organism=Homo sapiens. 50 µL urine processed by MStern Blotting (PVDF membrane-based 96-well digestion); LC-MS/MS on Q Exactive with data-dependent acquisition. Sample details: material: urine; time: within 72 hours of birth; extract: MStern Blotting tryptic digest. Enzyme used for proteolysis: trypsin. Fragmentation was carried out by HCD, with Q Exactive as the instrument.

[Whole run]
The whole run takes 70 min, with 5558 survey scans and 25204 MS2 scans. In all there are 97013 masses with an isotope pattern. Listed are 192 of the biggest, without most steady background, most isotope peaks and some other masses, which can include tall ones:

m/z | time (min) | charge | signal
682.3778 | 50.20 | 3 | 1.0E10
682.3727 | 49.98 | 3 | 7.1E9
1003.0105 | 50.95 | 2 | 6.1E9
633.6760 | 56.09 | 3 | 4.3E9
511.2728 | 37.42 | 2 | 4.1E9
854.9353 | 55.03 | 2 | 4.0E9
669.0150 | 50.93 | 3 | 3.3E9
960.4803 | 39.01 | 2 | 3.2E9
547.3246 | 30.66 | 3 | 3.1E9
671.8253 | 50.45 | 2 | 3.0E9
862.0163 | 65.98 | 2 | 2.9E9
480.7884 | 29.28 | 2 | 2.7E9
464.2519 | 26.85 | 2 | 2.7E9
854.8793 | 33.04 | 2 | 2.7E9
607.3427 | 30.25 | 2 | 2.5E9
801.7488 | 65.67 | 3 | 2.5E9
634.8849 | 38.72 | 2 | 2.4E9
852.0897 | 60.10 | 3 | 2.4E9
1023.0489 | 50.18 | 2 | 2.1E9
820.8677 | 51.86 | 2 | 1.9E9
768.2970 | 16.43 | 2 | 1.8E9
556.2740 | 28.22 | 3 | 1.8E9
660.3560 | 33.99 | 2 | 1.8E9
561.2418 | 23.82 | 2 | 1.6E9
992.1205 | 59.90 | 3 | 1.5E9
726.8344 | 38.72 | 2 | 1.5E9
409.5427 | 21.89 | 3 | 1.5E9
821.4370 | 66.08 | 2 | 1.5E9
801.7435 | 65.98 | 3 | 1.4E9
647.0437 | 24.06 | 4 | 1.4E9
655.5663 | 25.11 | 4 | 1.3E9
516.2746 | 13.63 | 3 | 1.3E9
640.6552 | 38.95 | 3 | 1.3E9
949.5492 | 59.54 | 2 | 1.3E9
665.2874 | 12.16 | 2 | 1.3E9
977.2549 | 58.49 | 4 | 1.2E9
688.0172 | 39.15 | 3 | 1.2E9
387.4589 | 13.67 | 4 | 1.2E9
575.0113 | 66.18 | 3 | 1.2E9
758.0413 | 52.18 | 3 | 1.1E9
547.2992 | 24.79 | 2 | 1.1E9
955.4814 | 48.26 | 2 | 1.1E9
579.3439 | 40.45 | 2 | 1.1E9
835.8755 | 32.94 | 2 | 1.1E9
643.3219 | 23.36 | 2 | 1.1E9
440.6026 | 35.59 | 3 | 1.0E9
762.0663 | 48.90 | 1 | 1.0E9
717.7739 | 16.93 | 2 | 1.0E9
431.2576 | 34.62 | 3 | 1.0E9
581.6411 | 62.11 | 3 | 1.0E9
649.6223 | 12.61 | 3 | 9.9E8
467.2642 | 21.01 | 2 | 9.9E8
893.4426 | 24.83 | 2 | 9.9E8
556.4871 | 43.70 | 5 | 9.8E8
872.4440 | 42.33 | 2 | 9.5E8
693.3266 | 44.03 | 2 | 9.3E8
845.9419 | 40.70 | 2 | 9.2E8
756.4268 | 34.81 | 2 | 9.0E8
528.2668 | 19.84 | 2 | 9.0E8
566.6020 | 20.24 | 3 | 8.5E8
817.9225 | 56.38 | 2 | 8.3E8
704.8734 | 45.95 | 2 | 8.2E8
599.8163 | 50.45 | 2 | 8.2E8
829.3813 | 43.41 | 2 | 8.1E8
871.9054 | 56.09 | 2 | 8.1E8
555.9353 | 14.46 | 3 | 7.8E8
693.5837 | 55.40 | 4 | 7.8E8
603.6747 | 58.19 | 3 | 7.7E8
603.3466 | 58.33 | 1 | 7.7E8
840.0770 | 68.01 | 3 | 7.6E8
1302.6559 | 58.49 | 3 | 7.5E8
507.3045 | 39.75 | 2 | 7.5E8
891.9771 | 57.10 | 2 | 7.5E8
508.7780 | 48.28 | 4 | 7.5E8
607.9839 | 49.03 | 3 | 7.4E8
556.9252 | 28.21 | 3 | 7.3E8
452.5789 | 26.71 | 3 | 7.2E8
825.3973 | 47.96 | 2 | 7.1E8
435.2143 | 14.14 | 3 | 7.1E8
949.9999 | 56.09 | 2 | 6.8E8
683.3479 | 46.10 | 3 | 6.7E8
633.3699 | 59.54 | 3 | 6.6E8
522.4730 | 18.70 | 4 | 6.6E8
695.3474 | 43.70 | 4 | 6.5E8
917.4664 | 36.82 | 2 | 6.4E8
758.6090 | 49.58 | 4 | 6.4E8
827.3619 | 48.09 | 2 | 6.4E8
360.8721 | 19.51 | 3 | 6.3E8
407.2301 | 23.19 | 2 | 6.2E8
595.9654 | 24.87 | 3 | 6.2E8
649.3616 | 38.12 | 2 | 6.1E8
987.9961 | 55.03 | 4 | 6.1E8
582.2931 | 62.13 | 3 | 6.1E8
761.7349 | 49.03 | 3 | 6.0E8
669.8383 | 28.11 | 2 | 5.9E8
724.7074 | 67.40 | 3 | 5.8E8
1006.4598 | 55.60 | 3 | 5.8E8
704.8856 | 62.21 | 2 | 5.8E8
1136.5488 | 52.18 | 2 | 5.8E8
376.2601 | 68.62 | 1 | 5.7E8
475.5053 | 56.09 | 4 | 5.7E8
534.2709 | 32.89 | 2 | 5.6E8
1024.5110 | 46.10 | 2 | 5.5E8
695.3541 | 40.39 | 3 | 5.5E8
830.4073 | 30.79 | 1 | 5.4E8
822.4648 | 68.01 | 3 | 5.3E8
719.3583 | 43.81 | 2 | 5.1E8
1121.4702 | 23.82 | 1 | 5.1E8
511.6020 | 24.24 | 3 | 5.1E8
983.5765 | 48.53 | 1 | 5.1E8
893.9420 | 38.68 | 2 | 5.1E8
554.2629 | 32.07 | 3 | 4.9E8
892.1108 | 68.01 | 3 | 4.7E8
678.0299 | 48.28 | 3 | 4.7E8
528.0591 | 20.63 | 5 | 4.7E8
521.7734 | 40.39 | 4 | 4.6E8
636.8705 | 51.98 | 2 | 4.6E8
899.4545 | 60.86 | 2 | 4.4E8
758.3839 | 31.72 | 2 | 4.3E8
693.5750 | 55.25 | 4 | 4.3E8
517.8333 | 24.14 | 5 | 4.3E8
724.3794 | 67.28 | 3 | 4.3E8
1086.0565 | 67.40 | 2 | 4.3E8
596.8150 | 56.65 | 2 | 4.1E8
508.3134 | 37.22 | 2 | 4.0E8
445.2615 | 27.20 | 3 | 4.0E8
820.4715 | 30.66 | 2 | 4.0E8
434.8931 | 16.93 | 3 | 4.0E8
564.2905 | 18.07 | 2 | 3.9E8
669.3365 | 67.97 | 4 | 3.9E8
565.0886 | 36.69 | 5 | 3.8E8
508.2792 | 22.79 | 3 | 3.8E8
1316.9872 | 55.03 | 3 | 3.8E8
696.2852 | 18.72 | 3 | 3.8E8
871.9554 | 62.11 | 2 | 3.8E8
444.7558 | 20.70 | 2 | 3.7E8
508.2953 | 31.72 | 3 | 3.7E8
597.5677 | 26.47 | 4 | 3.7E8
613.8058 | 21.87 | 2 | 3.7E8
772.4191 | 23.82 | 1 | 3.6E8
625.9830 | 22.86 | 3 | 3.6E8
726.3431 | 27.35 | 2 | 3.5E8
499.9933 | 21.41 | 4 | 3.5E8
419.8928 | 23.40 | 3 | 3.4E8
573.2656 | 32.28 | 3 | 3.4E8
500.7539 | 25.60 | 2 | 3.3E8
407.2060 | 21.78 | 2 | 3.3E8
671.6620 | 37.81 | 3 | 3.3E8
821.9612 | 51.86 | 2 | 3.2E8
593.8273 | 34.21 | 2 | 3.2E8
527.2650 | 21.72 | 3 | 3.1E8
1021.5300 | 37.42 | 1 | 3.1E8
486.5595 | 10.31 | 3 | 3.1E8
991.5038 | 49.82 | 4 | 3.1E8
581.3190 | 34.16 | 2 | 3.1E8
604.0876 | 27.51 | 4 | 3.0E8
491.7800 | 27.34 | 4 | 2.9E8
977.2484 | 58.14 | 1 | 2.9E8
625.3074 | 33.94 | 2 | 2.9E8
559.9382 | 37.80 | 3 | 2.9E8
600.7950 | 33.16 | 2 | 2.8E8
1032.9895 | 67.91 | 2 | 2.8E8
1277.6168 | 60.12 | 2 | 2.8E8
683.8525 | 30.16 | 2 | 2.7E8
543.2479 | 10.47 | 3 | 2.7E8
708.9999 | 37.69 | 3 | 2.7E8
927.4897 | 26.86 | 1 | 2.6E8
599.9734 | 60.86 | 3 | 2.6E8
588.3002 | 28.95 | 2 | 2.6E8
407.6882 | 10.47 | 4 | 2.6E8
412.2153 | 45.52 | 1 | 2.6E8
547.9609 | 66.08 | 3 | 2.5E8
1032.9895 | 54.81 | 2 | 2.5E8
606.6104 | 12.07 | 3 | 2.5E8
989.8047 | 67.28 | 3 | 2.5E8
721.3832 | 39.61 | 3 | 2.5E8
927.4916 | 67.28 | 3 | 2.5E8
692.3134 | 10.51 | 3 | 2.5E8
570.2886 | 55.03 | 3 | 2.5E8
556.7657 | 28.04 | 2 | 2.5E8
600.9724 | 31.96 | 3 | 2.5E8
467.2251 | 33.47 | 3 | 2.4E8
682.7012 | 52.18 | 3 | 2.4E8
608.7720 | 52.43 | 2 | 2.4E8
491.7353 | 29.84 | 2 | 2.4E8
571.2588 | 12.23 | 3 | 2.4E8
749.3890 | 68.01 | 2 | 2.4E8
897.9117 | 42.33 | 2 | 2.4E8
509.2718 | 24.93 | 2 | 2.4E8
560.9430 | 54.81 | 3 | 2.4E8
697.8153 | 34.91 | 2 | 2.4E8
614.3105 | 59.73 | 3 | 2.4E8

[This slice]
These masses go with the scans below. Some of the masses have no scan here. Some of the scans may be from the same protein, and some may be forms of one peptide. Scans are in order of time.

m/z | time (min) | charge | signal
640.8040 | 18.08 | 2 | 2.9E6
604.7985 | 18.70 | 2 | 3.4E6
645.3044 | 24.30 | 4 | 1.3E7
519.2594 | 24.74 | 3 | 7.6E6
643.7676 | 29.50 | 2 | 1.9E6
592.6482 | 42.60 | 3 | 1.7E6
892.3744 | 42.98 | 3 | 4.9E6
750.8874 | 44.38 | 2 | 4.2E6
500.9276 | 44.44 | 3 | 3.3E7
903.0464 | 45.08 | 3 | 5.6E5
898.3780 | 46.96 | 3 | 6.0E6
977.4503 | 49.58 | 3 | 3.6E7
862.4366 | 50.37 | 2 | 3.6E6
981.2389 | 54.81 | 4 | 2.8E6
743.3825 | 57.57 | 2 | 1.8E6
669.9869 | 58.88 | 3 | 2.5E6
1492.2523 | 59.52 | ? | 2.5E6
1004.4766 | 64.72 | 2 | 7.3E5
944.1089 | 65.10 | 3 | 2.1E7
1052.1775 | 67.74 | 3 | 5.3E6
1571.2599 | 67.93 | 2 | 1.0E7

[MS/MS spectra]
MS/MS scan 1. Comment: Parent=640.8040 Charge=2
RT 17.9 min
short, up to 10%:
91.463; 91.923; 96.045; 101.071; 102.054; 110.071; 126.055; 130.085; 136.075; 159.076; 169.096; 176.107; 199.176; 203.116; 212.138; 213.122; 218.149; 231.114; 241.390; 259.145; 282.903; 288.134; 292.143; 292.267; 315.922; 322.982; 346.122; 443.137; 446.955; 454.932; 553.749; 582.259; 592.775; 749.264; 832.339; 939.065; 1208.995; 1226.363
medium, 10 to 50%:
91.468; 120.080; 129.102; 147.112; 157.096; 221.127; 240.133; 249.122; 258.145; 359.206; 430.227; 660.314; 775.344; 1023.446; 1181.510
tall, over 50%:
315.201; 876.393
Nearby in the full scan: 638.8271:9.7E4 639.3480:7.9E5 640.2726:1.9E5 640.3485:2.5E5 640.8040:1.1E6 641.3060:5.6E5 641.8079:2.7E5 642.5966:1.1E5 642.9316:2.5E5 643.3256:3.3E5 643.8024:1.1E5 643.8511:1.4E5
Candidate: VGTFTDTEDPAK (very high)
Peak labels:
102.054	imm. E
120.080	imm. F
129.102	a2
130.085	y1-NH3
147.112	y1
157.096	b2
159.076	internal-GT
169.096	internal-PA
218.149	y2
221.127	internal-TF-CO
231.114	internal-TF-H2O
240.133	b3-H2O
249.122	internal-TF
258.145	b3
315.201	y3
346.122	internal-DTE
430.227	y4
553.749	y10-H2O 2+
582.259	y11-H2O 2+
660.314	y6
775.344	y7
876.393	y8

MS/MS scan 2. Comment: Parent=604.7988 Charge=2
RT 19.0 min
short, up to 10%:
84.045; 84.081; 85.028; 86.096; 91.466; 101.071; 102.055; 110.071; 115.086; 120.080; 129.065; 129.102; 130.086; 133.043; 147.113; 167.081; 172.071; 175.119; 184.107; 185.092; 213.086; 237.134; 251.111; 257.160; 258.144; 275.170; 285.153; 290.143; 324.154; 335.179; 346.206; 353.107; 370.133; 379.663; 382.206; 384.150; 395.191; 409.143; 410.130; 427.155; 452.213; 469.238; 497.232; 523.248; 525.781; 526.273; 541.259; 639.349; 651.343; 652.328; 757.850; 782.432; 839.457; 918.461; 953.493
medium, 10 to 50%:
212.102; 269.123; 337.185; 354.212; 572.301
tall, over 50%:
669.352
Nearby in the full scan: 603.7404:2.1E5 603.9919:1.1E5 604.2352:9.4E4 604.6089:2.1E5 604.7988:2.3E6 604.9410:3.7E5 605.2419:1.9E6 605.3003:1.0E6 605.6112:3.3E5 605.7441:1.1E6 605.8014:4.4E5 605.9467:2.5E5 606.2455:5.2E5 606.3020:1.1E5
Candidate: [+43.0058]-DPNGLPPEAQK (high)
Peak labels:
84.045	imm. E-H2O
84.081	imm. K-NH3
86.096	imm. L/I
101.071	imm. Q
102.055	imm. E
129.102	y1-H2O
130.086	y1-NH3
147.113	y1
172.071	internal-NG
184.107	internal-PN-CO
212.102	internal-PN
257.160	y2-H2O
258.144	y2-NH3
269.123	internal-PNG
275.170	y2
285.153	internal-NGL
324.154	internal-PPE
335.179	y6 2+
346.206	y3
353.107	b3-NH3
370.133	b3
382.206	internal-PNGL
395.191	internal-PPEA
409.143	b4-H2O
410.130	b4-NH3
427.155	b4
523.248	internal-PPEAQ
525.781	y10 2+
572.301	y5
651.343	y6-H2O
652.328	y6-NH3
669.352	y6
782.432	y7
839.457	y8
953.493	y9

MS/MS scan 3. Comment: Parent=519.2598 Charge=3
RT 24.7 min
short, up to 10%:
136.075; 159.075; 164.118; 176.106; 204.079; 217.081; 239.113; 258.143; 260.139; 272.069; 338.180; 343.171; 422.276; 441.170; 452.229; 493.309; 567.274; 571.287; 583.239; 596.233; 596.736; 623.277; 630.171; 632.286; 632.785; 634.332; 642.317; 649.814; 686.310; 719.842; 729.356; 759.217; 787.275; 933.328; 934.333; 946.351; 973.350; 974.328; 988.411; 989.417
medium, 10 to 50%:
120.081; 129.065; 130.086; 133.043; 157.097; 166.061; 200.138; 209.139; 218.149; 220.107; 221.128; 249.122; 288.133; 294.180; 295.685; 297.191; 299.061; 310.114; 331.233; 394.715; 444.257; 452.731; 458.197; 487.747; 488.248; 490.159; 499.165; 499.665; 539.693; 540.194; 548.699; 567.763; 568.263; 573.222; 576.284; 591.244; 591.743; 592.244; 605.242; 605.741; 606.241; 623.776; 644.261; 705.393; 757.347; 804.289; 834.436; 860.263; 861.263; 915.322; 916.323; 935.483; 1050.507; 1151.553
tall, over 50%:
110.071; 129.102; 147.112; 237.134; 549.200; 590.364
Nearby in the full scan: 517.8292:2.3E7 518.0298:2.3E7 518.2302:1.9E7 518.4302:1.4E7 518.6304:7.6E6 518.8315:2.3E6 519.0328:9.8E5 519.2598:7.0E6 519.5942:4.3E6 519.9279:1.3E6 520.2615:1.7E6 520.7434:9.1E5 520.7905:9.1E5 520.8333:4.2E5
Against scan 1, this peptide measures about 275.16 Da heavier. The peaks in common include scan 1's b2, b3 and y1. Moved by the same mass: that scan's y2 to 493.309 (y4 here), y3 to 590.364 (y5 here), y4 to 705.393 (y6 here), y6 to 935.483 (y8 here), y7 to 1050.507 (y9 here).
Candidate: VGTFTDTEDPAKFK (very high)
Peak labels:
120.081	imm. F
129.102	a2
130.086	y1-NH3
147.112	y1
157.097	b2
258.143	b3
294.180	y2
295.685	y5 2+
297.191	internal-PAK
422.276	y3
444.257	internal-PAKF
488.248	b5-H2O
493.309	y4
567.274	y10-H2O 2+
567.763	y10-NH3 2+
568.263	y10-NH3 2+ M+1
576.284	y10 2+
590.364	y5
623.277	b12-NH3 2+
623.776	b12-NH3 2+ M+1
649.814	y11 2+
705.393	y6
719.842	y13-H2O 2+
834.436	y7
935.483	y8
1050.507	y9
1151.553	y10

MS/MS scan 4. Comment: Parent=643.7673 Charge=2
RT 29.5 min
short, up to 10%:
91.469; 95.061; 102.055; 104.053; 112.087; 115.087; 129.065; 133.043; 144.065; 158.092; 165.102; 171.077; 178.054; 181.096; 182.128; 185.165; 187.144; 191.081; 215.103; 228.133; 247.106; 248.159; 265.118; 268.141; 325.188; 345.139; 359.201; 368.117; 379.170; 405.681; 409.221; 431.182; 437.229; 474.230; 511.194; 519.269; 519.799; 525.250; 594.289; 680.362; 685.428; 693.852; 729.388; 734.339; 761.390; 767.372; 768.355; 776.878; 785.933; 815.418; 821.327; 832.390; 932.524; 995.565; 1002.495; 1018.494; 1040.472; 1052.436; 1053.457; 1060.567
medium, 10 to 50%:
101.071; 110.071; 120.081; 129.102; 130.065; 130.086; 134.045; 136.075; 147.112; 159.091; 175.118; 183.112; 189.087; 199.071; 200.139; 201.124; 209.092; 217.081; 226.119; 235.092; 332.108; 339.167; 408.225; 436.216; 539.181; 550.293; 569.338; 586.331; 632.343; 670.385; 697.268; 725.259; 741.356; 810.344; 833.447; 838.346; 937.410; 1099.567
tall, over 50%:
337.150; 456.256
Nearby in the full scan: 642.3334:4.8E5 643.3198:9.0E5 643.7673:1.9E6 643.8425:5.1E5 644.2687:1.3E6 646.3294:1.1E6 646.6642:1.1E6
Candidate: GNDDHWIVDTD (very high)
Peak labels:
110.071	imm. H
134.045	y1
159.091	imm. W
217.081	y2-H2O
235.092	y2
332.108	y3-H2O
368.117	internal-DDH
437.229	internal-HWI
539.181	b5
697.268	a6
725.259	b6
810.344	a7
838.346	b7
937.410	b8
1052.436	b9

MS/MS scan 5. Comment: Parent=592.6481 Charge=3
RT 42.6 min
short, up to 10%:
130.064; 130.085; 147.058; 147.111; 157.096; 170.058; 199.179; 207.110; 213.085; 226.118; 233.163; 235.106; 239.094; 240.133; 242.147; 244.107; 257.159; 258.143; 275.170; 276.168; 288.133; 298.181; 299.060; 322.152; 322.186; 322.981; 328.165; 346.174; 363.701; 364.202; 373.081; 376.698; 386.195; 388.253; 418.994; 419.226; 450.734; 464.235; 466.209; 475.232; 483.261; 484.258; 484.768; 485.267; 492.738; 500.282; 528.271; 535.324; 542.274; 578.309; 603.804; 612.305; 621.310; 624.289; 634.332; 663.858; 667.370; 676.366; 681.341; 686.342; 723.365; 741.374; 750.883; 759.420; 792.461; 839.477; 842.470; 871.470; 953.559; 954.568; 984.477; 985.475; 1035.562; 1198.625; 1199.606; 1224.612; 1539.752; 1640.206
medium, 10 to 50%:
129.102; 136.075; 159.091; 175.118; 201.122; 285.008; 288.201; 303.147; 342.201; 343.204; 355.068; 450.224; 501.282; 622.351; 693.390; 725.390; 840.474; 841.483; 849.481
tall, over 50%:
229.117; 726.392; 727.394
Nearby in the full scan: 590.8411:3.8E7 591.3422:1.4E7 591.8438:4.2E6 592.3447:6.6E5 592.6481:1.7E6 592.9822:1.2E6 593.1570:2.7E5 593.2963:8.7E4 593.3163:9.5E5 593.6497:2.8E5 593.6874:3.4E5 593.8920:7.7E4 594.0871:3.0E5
Candidate: no confident match

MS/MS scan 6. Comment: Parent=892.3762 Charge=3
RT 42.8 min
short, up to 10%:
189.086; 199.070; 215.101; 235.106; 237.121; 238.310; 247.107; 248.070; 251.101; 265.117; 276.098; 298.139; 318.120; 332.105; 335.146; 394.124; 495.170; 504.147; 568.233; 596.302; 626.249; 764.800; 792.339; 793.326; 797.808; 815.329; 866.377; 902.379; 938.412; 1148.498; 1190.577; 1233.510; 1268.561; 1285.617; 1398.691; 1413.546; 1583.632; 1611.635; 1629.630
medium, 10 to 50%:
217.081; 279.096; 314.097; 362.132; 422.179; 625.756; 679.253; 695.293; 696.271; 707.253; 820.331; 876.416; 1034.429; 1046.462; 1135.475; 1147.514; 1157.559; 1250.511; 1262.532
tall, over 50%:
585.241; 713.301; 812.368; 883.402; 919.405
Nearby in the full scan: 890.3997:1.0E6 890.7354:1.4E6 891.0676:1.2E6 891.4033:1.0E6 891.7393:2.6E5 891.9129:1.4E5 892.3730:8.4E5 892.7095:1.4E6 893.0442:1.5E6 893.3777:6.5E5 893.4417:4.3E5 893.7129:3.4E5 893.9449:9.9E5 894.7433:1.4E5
Candidate: GND[-18.0106]DHWIVDTDYDTYAVQYSC[+57.0215]R (low) or GNDD[-18.0106]HWIVDTDYDTYAVQYSC[+57.0215]R (low)
Same sequence; the site is what is uncertain.
Peak labels for the leading candidate:
189.086	internal-DT-CO
199.070	internal-DT-H2O
215.101	internal-VD
217.081	internal-DT
235.106	internal-YA
237.121	internal-TY-CO
247.107	internal-TY-H2O
248.070	internal-SC[+57.0215]
251.101	internal-YS
265.117	internal-TY
279.096	internal-DY
314.097	internal-DTD-H2O
318.120	y2-NH3
332.105	internal-DTD
335.146	y2
394.124	internal-DYD
422.179	y3
495.170	internal-DTDY
504.147	b5-NH3
568.233	b10 2+
585.241	y4
625.756	b11 2+
679.253	a6
695.293	y5-H2O
696.271	y5-NH3
707.253	b6
713.301	y5
764.800	b13 2+
792.339	a7
812.368	y6
815.329	b14 2+
820.331	b7
866.377	y7-NH3
883.402	y7
902.379	b8-NH3
919.405	b8
1034.429	b9
1046.462	y8
1135.475	b10
1147.514	y9
1250.511	b11
1262.532	y10
1413.546	b12
1611.635	b14-H2O
1629.630	b14

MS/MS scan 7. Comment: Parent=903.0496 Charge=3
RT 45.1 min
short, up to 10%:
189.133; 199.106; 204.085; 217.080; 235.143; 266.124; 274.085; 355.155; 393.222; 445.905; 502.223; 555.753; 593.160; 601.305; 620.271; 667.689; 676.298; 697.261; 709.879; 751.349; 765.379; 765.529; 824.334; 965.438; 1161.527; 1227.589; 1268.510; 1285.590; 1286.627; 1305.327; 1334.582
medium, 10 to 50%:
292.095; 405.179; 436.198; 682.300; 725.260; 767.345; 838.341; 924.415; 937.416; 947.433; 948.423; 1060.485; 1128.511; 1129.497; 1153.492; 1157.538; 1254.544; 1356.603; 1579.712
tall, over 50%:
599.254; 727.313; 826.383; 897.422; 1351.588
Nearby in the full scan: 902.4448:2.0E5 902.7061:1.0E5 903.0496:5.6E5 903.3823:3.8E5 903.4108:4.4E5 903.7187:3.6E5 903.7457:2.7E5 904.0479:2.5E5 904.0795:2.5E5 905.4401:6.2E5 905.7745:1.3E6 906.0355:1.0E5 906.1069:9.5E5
Against scan 4, the neutral mass is about 1420.61 Da heavier. Recurring here: scan 4's b6, b7 and b8.
Candidate: GNDDHWIVDTDYDTYAVQYSC[+57.0215]R[+14.0157] (high)
Peak labels:
189.133	y1
217.080	internal-DT
355.155	y5-H2O 2+
405.179	y6-NH3 2+
436.198	y3
599.254	y4
697.261	a6
725.260	b6
727.313	y5
824.334	b14 2+
826.383	y6
838.341	b7
897.422	y7
937.416	b8
1060.485	y8
1153.492	b10
1161.527	y9
1268.510	b11

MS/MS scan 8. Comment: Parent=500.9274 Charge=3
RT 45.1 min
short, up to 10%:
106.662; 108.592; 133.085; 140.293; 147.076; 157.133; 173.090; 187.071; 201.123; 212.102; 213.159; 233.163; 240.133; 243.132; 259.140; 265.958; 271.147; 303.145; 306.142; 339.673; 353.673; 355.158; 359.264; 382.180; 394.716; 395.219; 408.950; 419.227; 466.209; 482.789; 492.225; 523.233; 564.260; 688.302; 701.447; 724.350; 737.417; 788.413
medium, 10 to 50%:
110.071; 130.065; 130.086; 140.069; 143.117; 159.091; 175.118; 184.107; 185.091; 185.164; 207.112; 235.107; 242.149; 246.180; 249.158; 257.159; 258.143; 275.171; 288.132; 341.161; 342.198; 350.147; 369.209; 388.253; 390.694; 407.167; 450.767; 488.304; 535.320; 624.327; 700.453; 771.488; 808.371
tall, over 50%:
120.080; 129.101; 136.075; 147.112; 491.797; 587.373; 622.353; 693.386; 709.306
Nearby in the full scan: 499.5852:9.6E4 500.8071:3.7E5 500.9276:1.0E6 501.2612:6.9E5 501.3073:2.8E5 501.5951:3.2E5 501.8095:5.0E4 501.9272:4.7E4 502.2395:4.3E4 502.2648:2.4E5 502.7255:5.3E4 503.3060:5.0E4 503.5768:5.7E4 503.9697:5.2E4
Candidate: [+43.0058]-MKYWGVASFLQK (high)
Peak labels:
120.080	imm. F
129.101	y1-H2O
130.086	y1-NH3
136.075	imm. Y
147.112	y1
159.091	imm. W
207.112	internal-SF-CO
235.107	internal-SF
242.149	internal-LQ
257.159	y2-H2O
258.143	y2-NH3
275.171	y2
288.132	internal-ASF-H2O
303.145	b2
306.142	internal-ASF
350.147	internal-YW
355.158	b5 2+
388.253	y3
407.167	internal-YWG
419.227	internal-ASFL
466.209	b3
535.320	y4
622.353	y5
693.386	y6
709.306	b5
808.371	b6

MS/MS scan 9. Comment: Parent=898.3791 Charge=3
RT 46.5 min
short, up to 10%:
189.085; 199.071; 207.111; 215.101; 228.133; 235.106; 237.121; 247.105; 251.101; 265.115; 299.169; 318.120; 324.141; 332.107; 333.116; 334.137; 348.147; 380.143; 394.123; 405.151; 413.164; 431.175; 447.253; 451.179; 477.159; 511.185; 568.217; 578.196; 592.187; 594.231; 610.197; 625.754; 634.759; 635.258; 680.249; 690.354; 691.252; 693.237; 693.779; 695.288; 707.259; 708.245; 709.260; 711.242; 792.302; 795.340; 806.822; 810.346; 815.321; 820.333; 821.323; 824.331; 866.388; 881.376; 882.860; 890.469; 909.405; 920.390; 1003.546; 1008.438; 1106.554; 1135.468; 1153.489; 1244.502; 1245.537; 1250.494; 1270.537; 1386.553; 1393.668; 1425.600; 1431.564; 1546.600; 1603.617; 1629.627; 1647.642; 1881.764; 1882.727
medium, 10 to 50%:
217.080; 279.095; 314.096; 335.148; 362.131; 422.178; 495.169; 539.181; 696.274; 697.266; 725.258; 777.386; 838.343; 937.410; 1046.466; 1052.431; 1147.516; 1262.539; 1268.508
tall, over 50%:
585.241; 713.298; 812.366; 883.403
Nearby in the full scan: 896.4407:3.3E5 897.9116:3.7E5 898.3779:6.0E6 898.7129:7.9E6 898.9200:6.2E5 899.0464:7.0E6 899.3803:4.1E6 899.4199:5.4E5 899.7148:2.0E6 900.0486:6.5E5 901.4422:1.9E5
Relative to scan 7, this peptide measures about 14.01 Da lighter. Recurring here: that scan's b6, b7, b8, b10, b11 and b14 2+. Shifted by that mass: scan 7's y3 to 422.178, y4 to 585.241, y5 to 713.298, y6 to 812.366, y7 to 883.403.
Candidate: GNDDHWIVDTDYDTYAVQYSC[+57.0215]R (very high)
Peak labels:
189.085	internal-DT-CO
199.071	internal-DT-H2O
207.111	internal-YA-CO
215.101	internal-VD
217.080	internal-DT
228.133	internal-VQ
235.106	internal-YA
237.121	internal-TY-CO
247.105	internal-TY-H2O
251.101	internal-YS
265.115	internal-TY
279.095	internal-DY
299.169	internal-AVQ
314.096	internal-DTD-H2O
318.120	y2-NH3
324.141	internal-HW
332.107	internal-DTD
335.148	y2
348.147	y5-H2O 2+
362.131	internal-TDY-H2O
380.143	internal-TDY
394.123	internal-DYD
405.151	y3-NH3
422.178	y3
431.175	internal-VDTD
451.179	internal-DTYA
495.169	internal-DTDY
511.185	a5
539.181	b5
568.217	y4-NH3
585.241	y4
625.754	b11-H2O 2+
634.759	b11 2+
635.258	b11 2+ M+1
695.288	y5-H2O
696.274	y5-NH3
697.266	a6
713.298	y5
725.258	b6
795.340	y6-NH3
810.346	a7
812.366	y6
815.321	b14-H2O 2+
820.333	b7-H2O
821.323	b7-NH3
824.331	b14 2+
838.343	b7
883.403	y7
920.390	b8-NH3
937.410	b8
1046.466	y8
1052.431	b9
1135.468	b10-H2O
1147.516	y9
1153.489	b10
1250.494	b11-H2O
1262.539	y10
1268.508	b11
1425.600	y11
1431.564	b12
1546.600	b13
1629.627	b14-H2O
1647.642	b14

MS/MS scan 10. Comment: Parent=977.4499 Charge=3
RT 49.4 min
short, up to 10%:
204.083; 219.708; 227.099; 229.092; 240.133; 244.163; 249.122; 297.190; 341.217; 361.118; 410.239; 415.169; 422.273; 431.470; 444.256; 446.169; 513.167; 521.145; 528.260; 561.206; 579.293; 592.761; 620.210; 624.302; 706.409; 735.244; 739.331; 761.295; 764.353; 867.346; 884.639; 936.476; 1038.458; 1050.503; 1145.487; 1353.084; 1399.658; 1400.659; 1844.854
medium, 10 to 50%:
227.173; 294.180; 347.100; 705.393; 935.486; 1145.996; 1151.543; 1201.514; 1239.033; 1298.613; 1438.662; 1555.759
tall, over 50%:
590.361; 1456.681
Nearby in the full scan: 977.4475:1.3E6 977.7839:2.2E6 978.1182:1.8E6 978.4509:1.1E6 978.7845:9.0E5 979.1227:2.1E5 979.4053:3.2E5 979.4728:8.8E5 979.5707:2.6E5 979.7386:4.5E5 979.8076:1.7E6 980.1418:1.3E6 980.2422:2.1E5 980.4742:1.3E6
Candidate: no peptide assigned

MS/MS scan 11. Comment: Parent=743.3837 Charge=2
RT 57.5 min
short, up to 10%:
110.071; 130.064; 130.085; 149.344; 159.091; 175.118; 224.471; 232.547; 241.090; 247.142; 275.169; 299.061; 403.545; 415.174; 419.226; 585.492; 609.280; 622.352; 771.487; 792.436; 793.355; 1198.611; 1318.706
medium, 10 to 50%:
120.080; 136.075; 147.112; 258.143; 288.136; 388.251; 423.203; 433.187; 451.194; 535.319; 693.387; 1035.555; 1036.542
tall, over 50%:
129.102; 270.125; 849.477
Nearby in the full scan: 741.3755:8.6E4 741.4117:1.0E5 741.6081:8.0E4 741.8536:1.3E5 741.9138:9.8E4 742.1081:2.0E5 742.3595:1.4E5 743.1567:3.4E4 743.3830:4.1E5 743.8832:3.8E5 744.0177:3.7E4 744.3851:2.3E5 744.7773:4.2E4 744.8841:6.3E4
Relative to scan 8, the neutral mass is about 15.01 Da lighter. Recurring here: scan 8's y1, y2, y3, y4, y5 and y6. Moved by the same mass: that scan's b2 to 288.136, b3 to 451.194, b6 to 793.355.
Candidate: [+27.9949]-MKYWGVASFLQK (high)
Peak labels:
120.080	imm. F
129.102	y1-H2O
130.085	y1-NH3
136.075	imm. Y
147.112	y1
159.091	imm. W
258.143	y2-NH3
270.125	b2-H2O
275.169	y2
288.136	b2
388.251	y3
419.226	internal-ASFL
423.203	a3
433.187	b3-H2O
451.194	b3
535.319	y4
622.352	y5
693.387	y6
793.355	b6
849.477	y8
1035.555	y9
1198.611	y10

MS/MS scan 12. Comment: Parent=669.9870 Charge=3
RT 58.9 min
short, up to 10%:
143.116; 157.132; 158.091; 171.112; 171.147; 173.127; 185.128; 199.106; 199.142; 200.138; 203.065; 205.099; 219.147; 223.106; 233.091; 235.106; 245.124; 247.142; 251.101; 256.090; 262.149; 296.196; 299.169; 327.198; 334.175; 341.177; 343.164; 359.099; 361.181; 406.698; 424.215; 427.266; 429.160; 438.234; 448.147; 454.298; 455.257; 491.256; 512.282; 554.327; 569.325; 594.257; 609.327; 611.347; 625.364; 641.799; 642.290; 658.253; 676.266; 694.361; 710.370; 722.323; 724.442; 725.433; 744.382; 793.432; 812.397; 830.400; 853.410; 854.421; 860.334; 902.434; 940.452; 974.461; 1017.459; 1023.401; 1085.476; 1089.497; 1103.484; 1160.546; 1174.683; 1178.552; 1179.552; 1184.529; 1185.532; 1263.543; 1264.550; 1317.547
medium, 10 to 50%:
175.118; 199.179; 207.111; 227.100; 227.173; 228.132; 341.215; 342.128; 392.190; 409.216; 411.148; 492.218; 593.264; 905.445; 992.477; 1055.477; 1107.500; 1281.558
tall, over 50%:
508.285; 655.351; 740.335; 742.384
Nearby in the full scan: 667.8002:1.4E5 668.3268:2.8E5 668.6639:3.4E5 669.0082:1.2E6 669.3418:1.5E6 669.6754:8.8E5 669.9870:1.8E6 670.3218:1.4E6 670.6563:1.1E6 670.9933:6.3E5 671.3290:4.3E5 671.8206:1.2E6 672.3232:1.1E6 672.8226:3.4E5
Candidate: LLNLDGTCADSYSFVFSR (very high)
Peak labels:
158.091	y1-NH3
175.118	y1
199.179	a2
200.138	internal-LN-CO
203.065	internal-DS
207.111	internal-SF-CO
219.147	internal-FV-CO
223.106	internal-SY-CO
227.173	b2
228.132	internal-LN
233.091	internal-SY-H2O
235.106	internal-SF
245.124	y2-NH3
247.142	internal-FV
251.101	internal-SY
262.149	y2
334.175	internal-SFV
341.215	b3
392.190	y3-NH3
409.216	y3
454.298	b4
491.256	y4-NH3
508.285	y4
569.325	b5
655.351	y5
710.370	b7-NH3
742.384	y6
812.397	b8-H2O
830.400	b8
905.445	y7
974.461	y8-H2O
992.477	y8
1085.476	b11-H2O
1089.497	y9-H2O
1107.500	y9
1263.543	y11-H2O
1264.550	y11-H2O M+1
1281.558	y11

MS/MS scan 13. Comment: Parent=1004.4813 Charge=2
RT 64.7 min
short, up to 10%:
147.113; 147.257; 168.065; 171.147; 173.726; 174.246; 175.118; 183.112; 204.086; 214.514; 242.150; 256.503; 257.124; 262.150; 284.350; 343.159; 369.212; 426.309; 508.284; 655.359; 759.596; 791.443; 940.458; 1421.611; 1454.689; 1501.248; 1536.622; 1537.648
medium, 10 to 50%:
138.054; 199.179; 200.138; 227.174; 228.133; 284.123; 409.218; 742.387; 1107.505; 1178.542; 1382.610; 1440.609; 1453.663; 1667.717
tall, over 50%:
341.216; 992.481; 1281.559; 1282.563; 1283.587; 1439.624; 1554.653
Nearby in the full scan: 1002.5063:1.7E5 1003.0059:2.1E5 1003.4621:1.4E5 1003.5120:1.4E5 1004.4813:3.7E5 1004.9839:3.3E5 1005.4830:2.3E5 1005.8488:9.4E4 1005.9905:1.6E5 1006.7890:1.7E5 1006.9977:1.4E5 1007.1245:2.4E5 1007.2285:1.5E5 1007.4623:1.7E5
The same neutral mass as scan 12, in a different charge state, but 6 min later. The peaks in common include that scan's y2, y3, y4, y5, y6, y8, y9 and y11.
Candidate: LLNLDGTCADSYSFVFSR (very high)
Peak labels:
175.118	y1
199.179	a2
200.138	internal-LN-CO
227.174	b2
228.133	internal-LN
262.150	y2
341.216	b3
343.159	internal-NLD
409.218	y3
508.284	y4
655.359	y5
742.387	y6
992.481	y8
1107.505	y9
1178.542	y10
1281.559	y11
1282.563	y11 M+1
1382.610	y12
1421.611	y13-H2O
1439.624	y13
1536.622	y14-H2O
1554.653	y14
1667.717	y15

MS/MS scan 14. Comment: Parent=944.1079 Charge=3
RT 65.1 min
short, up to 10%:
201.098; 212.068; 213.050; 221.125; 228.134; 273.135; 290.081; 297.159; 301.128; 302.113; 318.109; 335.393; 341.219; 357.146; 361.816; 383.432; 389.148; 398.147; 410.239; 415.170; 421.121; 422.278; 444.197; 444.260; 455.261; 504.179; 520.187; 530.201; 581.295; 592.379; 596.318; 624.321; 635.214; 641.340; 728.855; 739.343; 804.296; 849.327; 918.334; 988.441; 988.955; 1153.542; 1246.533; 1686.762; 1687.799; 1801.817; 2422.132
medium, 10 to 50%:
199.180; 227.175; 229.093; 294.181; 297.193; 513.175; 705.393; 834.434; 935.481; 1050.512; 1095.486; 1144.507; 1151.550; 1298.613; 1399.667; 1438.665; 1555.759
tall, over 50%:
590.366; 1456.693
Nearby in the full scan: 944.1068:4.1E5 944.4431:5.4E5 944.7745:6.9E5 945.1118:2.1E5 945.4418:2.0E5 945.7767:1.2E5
Compared with scan 3, the neutral mass is about 1274.54 Da heavier. Shared peaks include that scan's y2, y3, y5, y6, y7, y8, y9 and y10.
Candidate: LLNNWDVCADMVGTFTDTEDPAKFK (very high)
Peak labels:
199.180	a2
201.098	internal-NN-CO
227.175	b2
228.134	internal-LN
229.093	internal-NN
273.135	internal-NW-CO
290.081	internal-CAD
294.181	y2
297.193	internal-PAK
301.128	internal-NW
302.113	internal-WD
318.109	internal-DVC
341.219	b3
389.148	internal-DVCA
415.170	internal-NNW
421.121	internal-CADM
422.278	y3
444.260	internal-PAKF
455.261	b4
530.201	internal-NNWD
590.366	y5
624.321	b5-NH3
641.340	b5
705.393	y6
728.855	y13 2+
739.343	b6-NH3
834.434	y7
935.481	y8
988.441	y18 2+
1050.512	y9
1095.486	y20 2+
1144.507	b10
1151.550	y10
1298.613	y11
1399.667	y12
1456.693	y13
1555.759	y14
1801.817	y16

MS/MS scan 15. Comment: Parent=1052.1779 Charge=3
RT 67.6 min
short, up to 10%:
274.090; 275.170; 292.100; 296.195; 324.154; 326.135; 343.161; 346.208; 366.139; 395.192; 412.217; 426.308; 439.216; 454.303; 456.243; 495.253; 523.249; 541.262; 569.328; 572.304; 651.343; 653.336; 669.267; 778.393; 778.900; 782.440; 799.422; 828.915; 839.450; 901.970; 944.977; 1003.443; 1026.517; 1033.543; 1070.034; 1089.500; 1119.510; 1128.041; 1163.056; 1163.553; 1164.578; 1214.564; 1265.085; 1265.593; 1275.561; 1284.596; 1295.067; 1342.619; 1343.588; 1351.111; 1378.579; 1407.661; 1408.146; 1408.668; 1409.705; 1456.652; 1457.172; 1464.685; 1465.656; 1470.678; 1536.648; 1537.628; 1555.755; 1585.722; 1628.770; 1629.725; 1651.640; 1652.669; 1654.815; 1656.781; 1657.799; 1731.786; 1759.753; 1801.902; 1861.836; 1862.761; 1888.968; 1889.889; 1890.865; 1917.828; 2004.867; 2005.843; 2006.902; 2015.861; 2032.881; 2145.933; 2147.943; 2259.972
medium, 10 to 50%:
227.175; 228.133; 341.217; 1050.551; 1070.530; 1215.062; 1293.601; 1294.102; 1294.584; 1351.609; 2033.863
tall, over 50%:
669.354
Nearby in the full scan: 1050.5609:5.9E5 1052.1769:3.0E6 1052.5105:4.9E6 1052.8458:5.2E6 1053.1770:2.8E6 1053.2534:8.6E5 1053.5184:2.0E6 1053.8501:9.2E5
Against scan 13, this peptide measures about 1146.56 Da heavier. The peaks in common include scan 13's b2 and b3. Moved by the same mass: scan 13's y5 to 1801.902 (y16 here), y6 to 1888.968 (y17 here).
Candidate: LLNLDGTCADSYSFVFSRDPNGLPPEAQK (very high)
Peak labels:
227.175	b2
228.133	internal-LN
275.170	y2
324.154	internal-PPE
341.217	b3
343.161	internal-NLD
346.208	y3
395.192	internal-PPEA
426.308	a4
454.303	b4
456.243	internal-LNLD
523.249	internal-PPEAQ
569.328	b5
572.304	y5
651.343	y6-H2O
669.354	y6
778.393	y14 2+
778.900	y14 2+ M+1
782.440	y7
839.450	y8
944.977	y17 2+
1026.517	y18 2+
1033.543	y10-NH3
1050.551	y10
1070.034	y19 2+
1070.530	y19 2+ M+1
1163.056	y21 2+
1163.553	y21 2+ M+1
1214.564	y22 2+
1265.085	y23 2+
1265.593	y23 2+ M+1
1284.596	y24-H2O 2+
1293.601	y24 2+
1294.102	y24 2+ M+1
1342.619	y25-NH3 2+
1351.111	y25 2+
1351.609	y25 2+ M+1
1407.661	y26 2+
1464.685	y27 2+
1801.902	y16
1888.968	y17

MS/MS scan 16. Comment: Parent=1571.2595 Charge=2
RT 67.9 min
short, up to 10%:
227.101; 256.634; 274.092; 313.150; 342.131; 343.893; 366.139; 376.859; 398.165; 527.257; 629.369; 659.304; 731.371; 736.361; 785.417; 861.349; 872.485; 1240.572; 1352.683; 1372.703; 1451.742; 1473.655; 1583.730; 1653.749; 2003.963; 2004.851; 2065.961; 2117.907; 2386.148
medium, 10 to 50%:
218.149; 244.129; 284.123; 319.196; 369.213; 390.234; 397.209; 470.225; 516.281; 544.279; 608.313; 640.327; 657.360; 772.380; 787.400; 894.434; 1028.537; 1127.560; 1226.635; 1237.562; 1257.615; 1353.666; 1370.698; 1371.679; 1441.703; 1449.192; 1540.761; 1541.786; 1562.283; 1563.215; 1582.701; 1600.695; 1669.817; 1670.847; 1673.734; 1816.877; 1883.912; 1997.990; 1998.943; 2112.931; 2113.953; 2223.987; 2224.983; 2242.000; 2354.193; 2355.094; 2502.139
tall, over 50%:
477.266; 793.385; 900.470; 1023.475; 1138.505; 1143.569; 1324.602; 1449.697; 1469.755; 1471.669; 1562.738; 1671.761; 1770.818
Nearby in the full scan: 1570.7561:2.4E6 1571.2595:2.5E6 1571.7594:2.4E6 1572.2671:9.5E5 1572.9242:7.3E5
Candidate: KDPEGLFLQDNIVAEFSVDETGQMSATAK as its M+1 isotope (high)
Peak labels:
218.149	y2
227.101	b2-NH3
244.129	b2
284.123	internal-PEG
319.196	y3
342.131	internal-DPE
390.234	y4
397.209	internal-PEGL
470.225	b4
477.266	y5
527.257	b5
544.279	internal-PEGLF
608.313	y6
640.327	b6
657.360	internal-PEGLFL
736.361	y7
787.400	b7
793.385	y8
872.485	a8
894.434	y9
900.470	b8
1023.475	y10
1028.537	b9
1138.505	y11
1143.569	b10
1237.562	y12
1240.572	b11-NH3
1257.615	b11
1324.602	y13
1352.683	b12-H2O
1353.666	b12-NH3
1370.698	b12
1449.192	y27 2+
1449.697	y27 2+ M+1
1451.742	b13-H2O
1469.755	b13
1471.669	y14
1582.701	y15-H2O
1600.695	y15
1653.749	y16-H2O
1669.817	b15
1671.761	y16
1770.818	y17
1816.877	b16
1883.912	y18
2223.987	y21-NH3
2224.983	y21-NH3 M+1

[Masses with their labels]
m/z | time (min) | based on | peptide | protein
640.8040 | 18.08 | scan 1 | VGTFTDTEDPAK | RBP4
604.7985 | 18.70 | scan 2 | [+43.0058]-DPNGLPPEAQK | RBP4
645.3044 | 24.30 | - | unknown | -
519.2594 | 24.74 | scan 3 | VGTFTDTEDPAKFK | RBP4
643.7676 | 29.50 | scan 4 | GNDDHWIVDTD | RBP4
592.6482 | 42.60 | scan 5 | unknown | -
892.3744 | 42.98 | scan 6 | GND[-18.0106]DHWIVDTDYDTYAVQYSC[+57.0215]R (site uncertain) | RBP4
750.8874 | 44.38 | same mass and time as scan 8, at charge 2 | [+43.0058]-MKYWGVASFLQK | RBP4
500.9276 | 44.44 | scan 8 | [+43.0058]-MKYWGVASFLQK | RBP4
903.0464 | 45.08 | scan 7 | GNDDHWIVDTDYDTYAVQYSC[+57.0215]R[+14.0157] | RBP4
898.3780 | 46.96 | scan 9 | GNDDHWIVDTDYDTYAVQYSC[+57.0215]R | RBP4
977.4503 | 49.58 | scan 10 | unknown | -
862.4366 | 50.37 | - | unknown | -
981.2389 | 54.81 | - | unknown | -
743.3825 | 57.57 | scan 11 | [+27.9949]-MKYWGVASFLQK | RBP4
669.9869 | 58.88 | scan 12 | LLNLDGTCADSYSFVFSR | RBP4
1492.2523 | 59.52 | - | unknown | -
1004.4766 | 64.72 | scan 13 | LLNLDGTCADSYSFVFSR | RBP4
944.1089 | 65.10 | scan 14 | LLNNWDVCADMVGTFTDTEDPAKFK | RBP4
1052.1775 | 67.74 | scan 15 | LLNLDGTCADSYSFVFSRDPNGLPPEAQK | RBP4
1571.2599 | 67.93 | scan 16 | KDPEGLFLQDNIVAEFSVDETGQMSATAK as its M+1 isotope | RBP4

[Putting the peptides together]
- Scans 1, 2, 3, 4, 6, 7, 8, 9, 11, 12, 13, 14, 15 and 16: 10 peptides of Retinol-binding protein 4 (RBP4, P02753). These scans cover residues 48-76 and 81-168 of its 201 residues.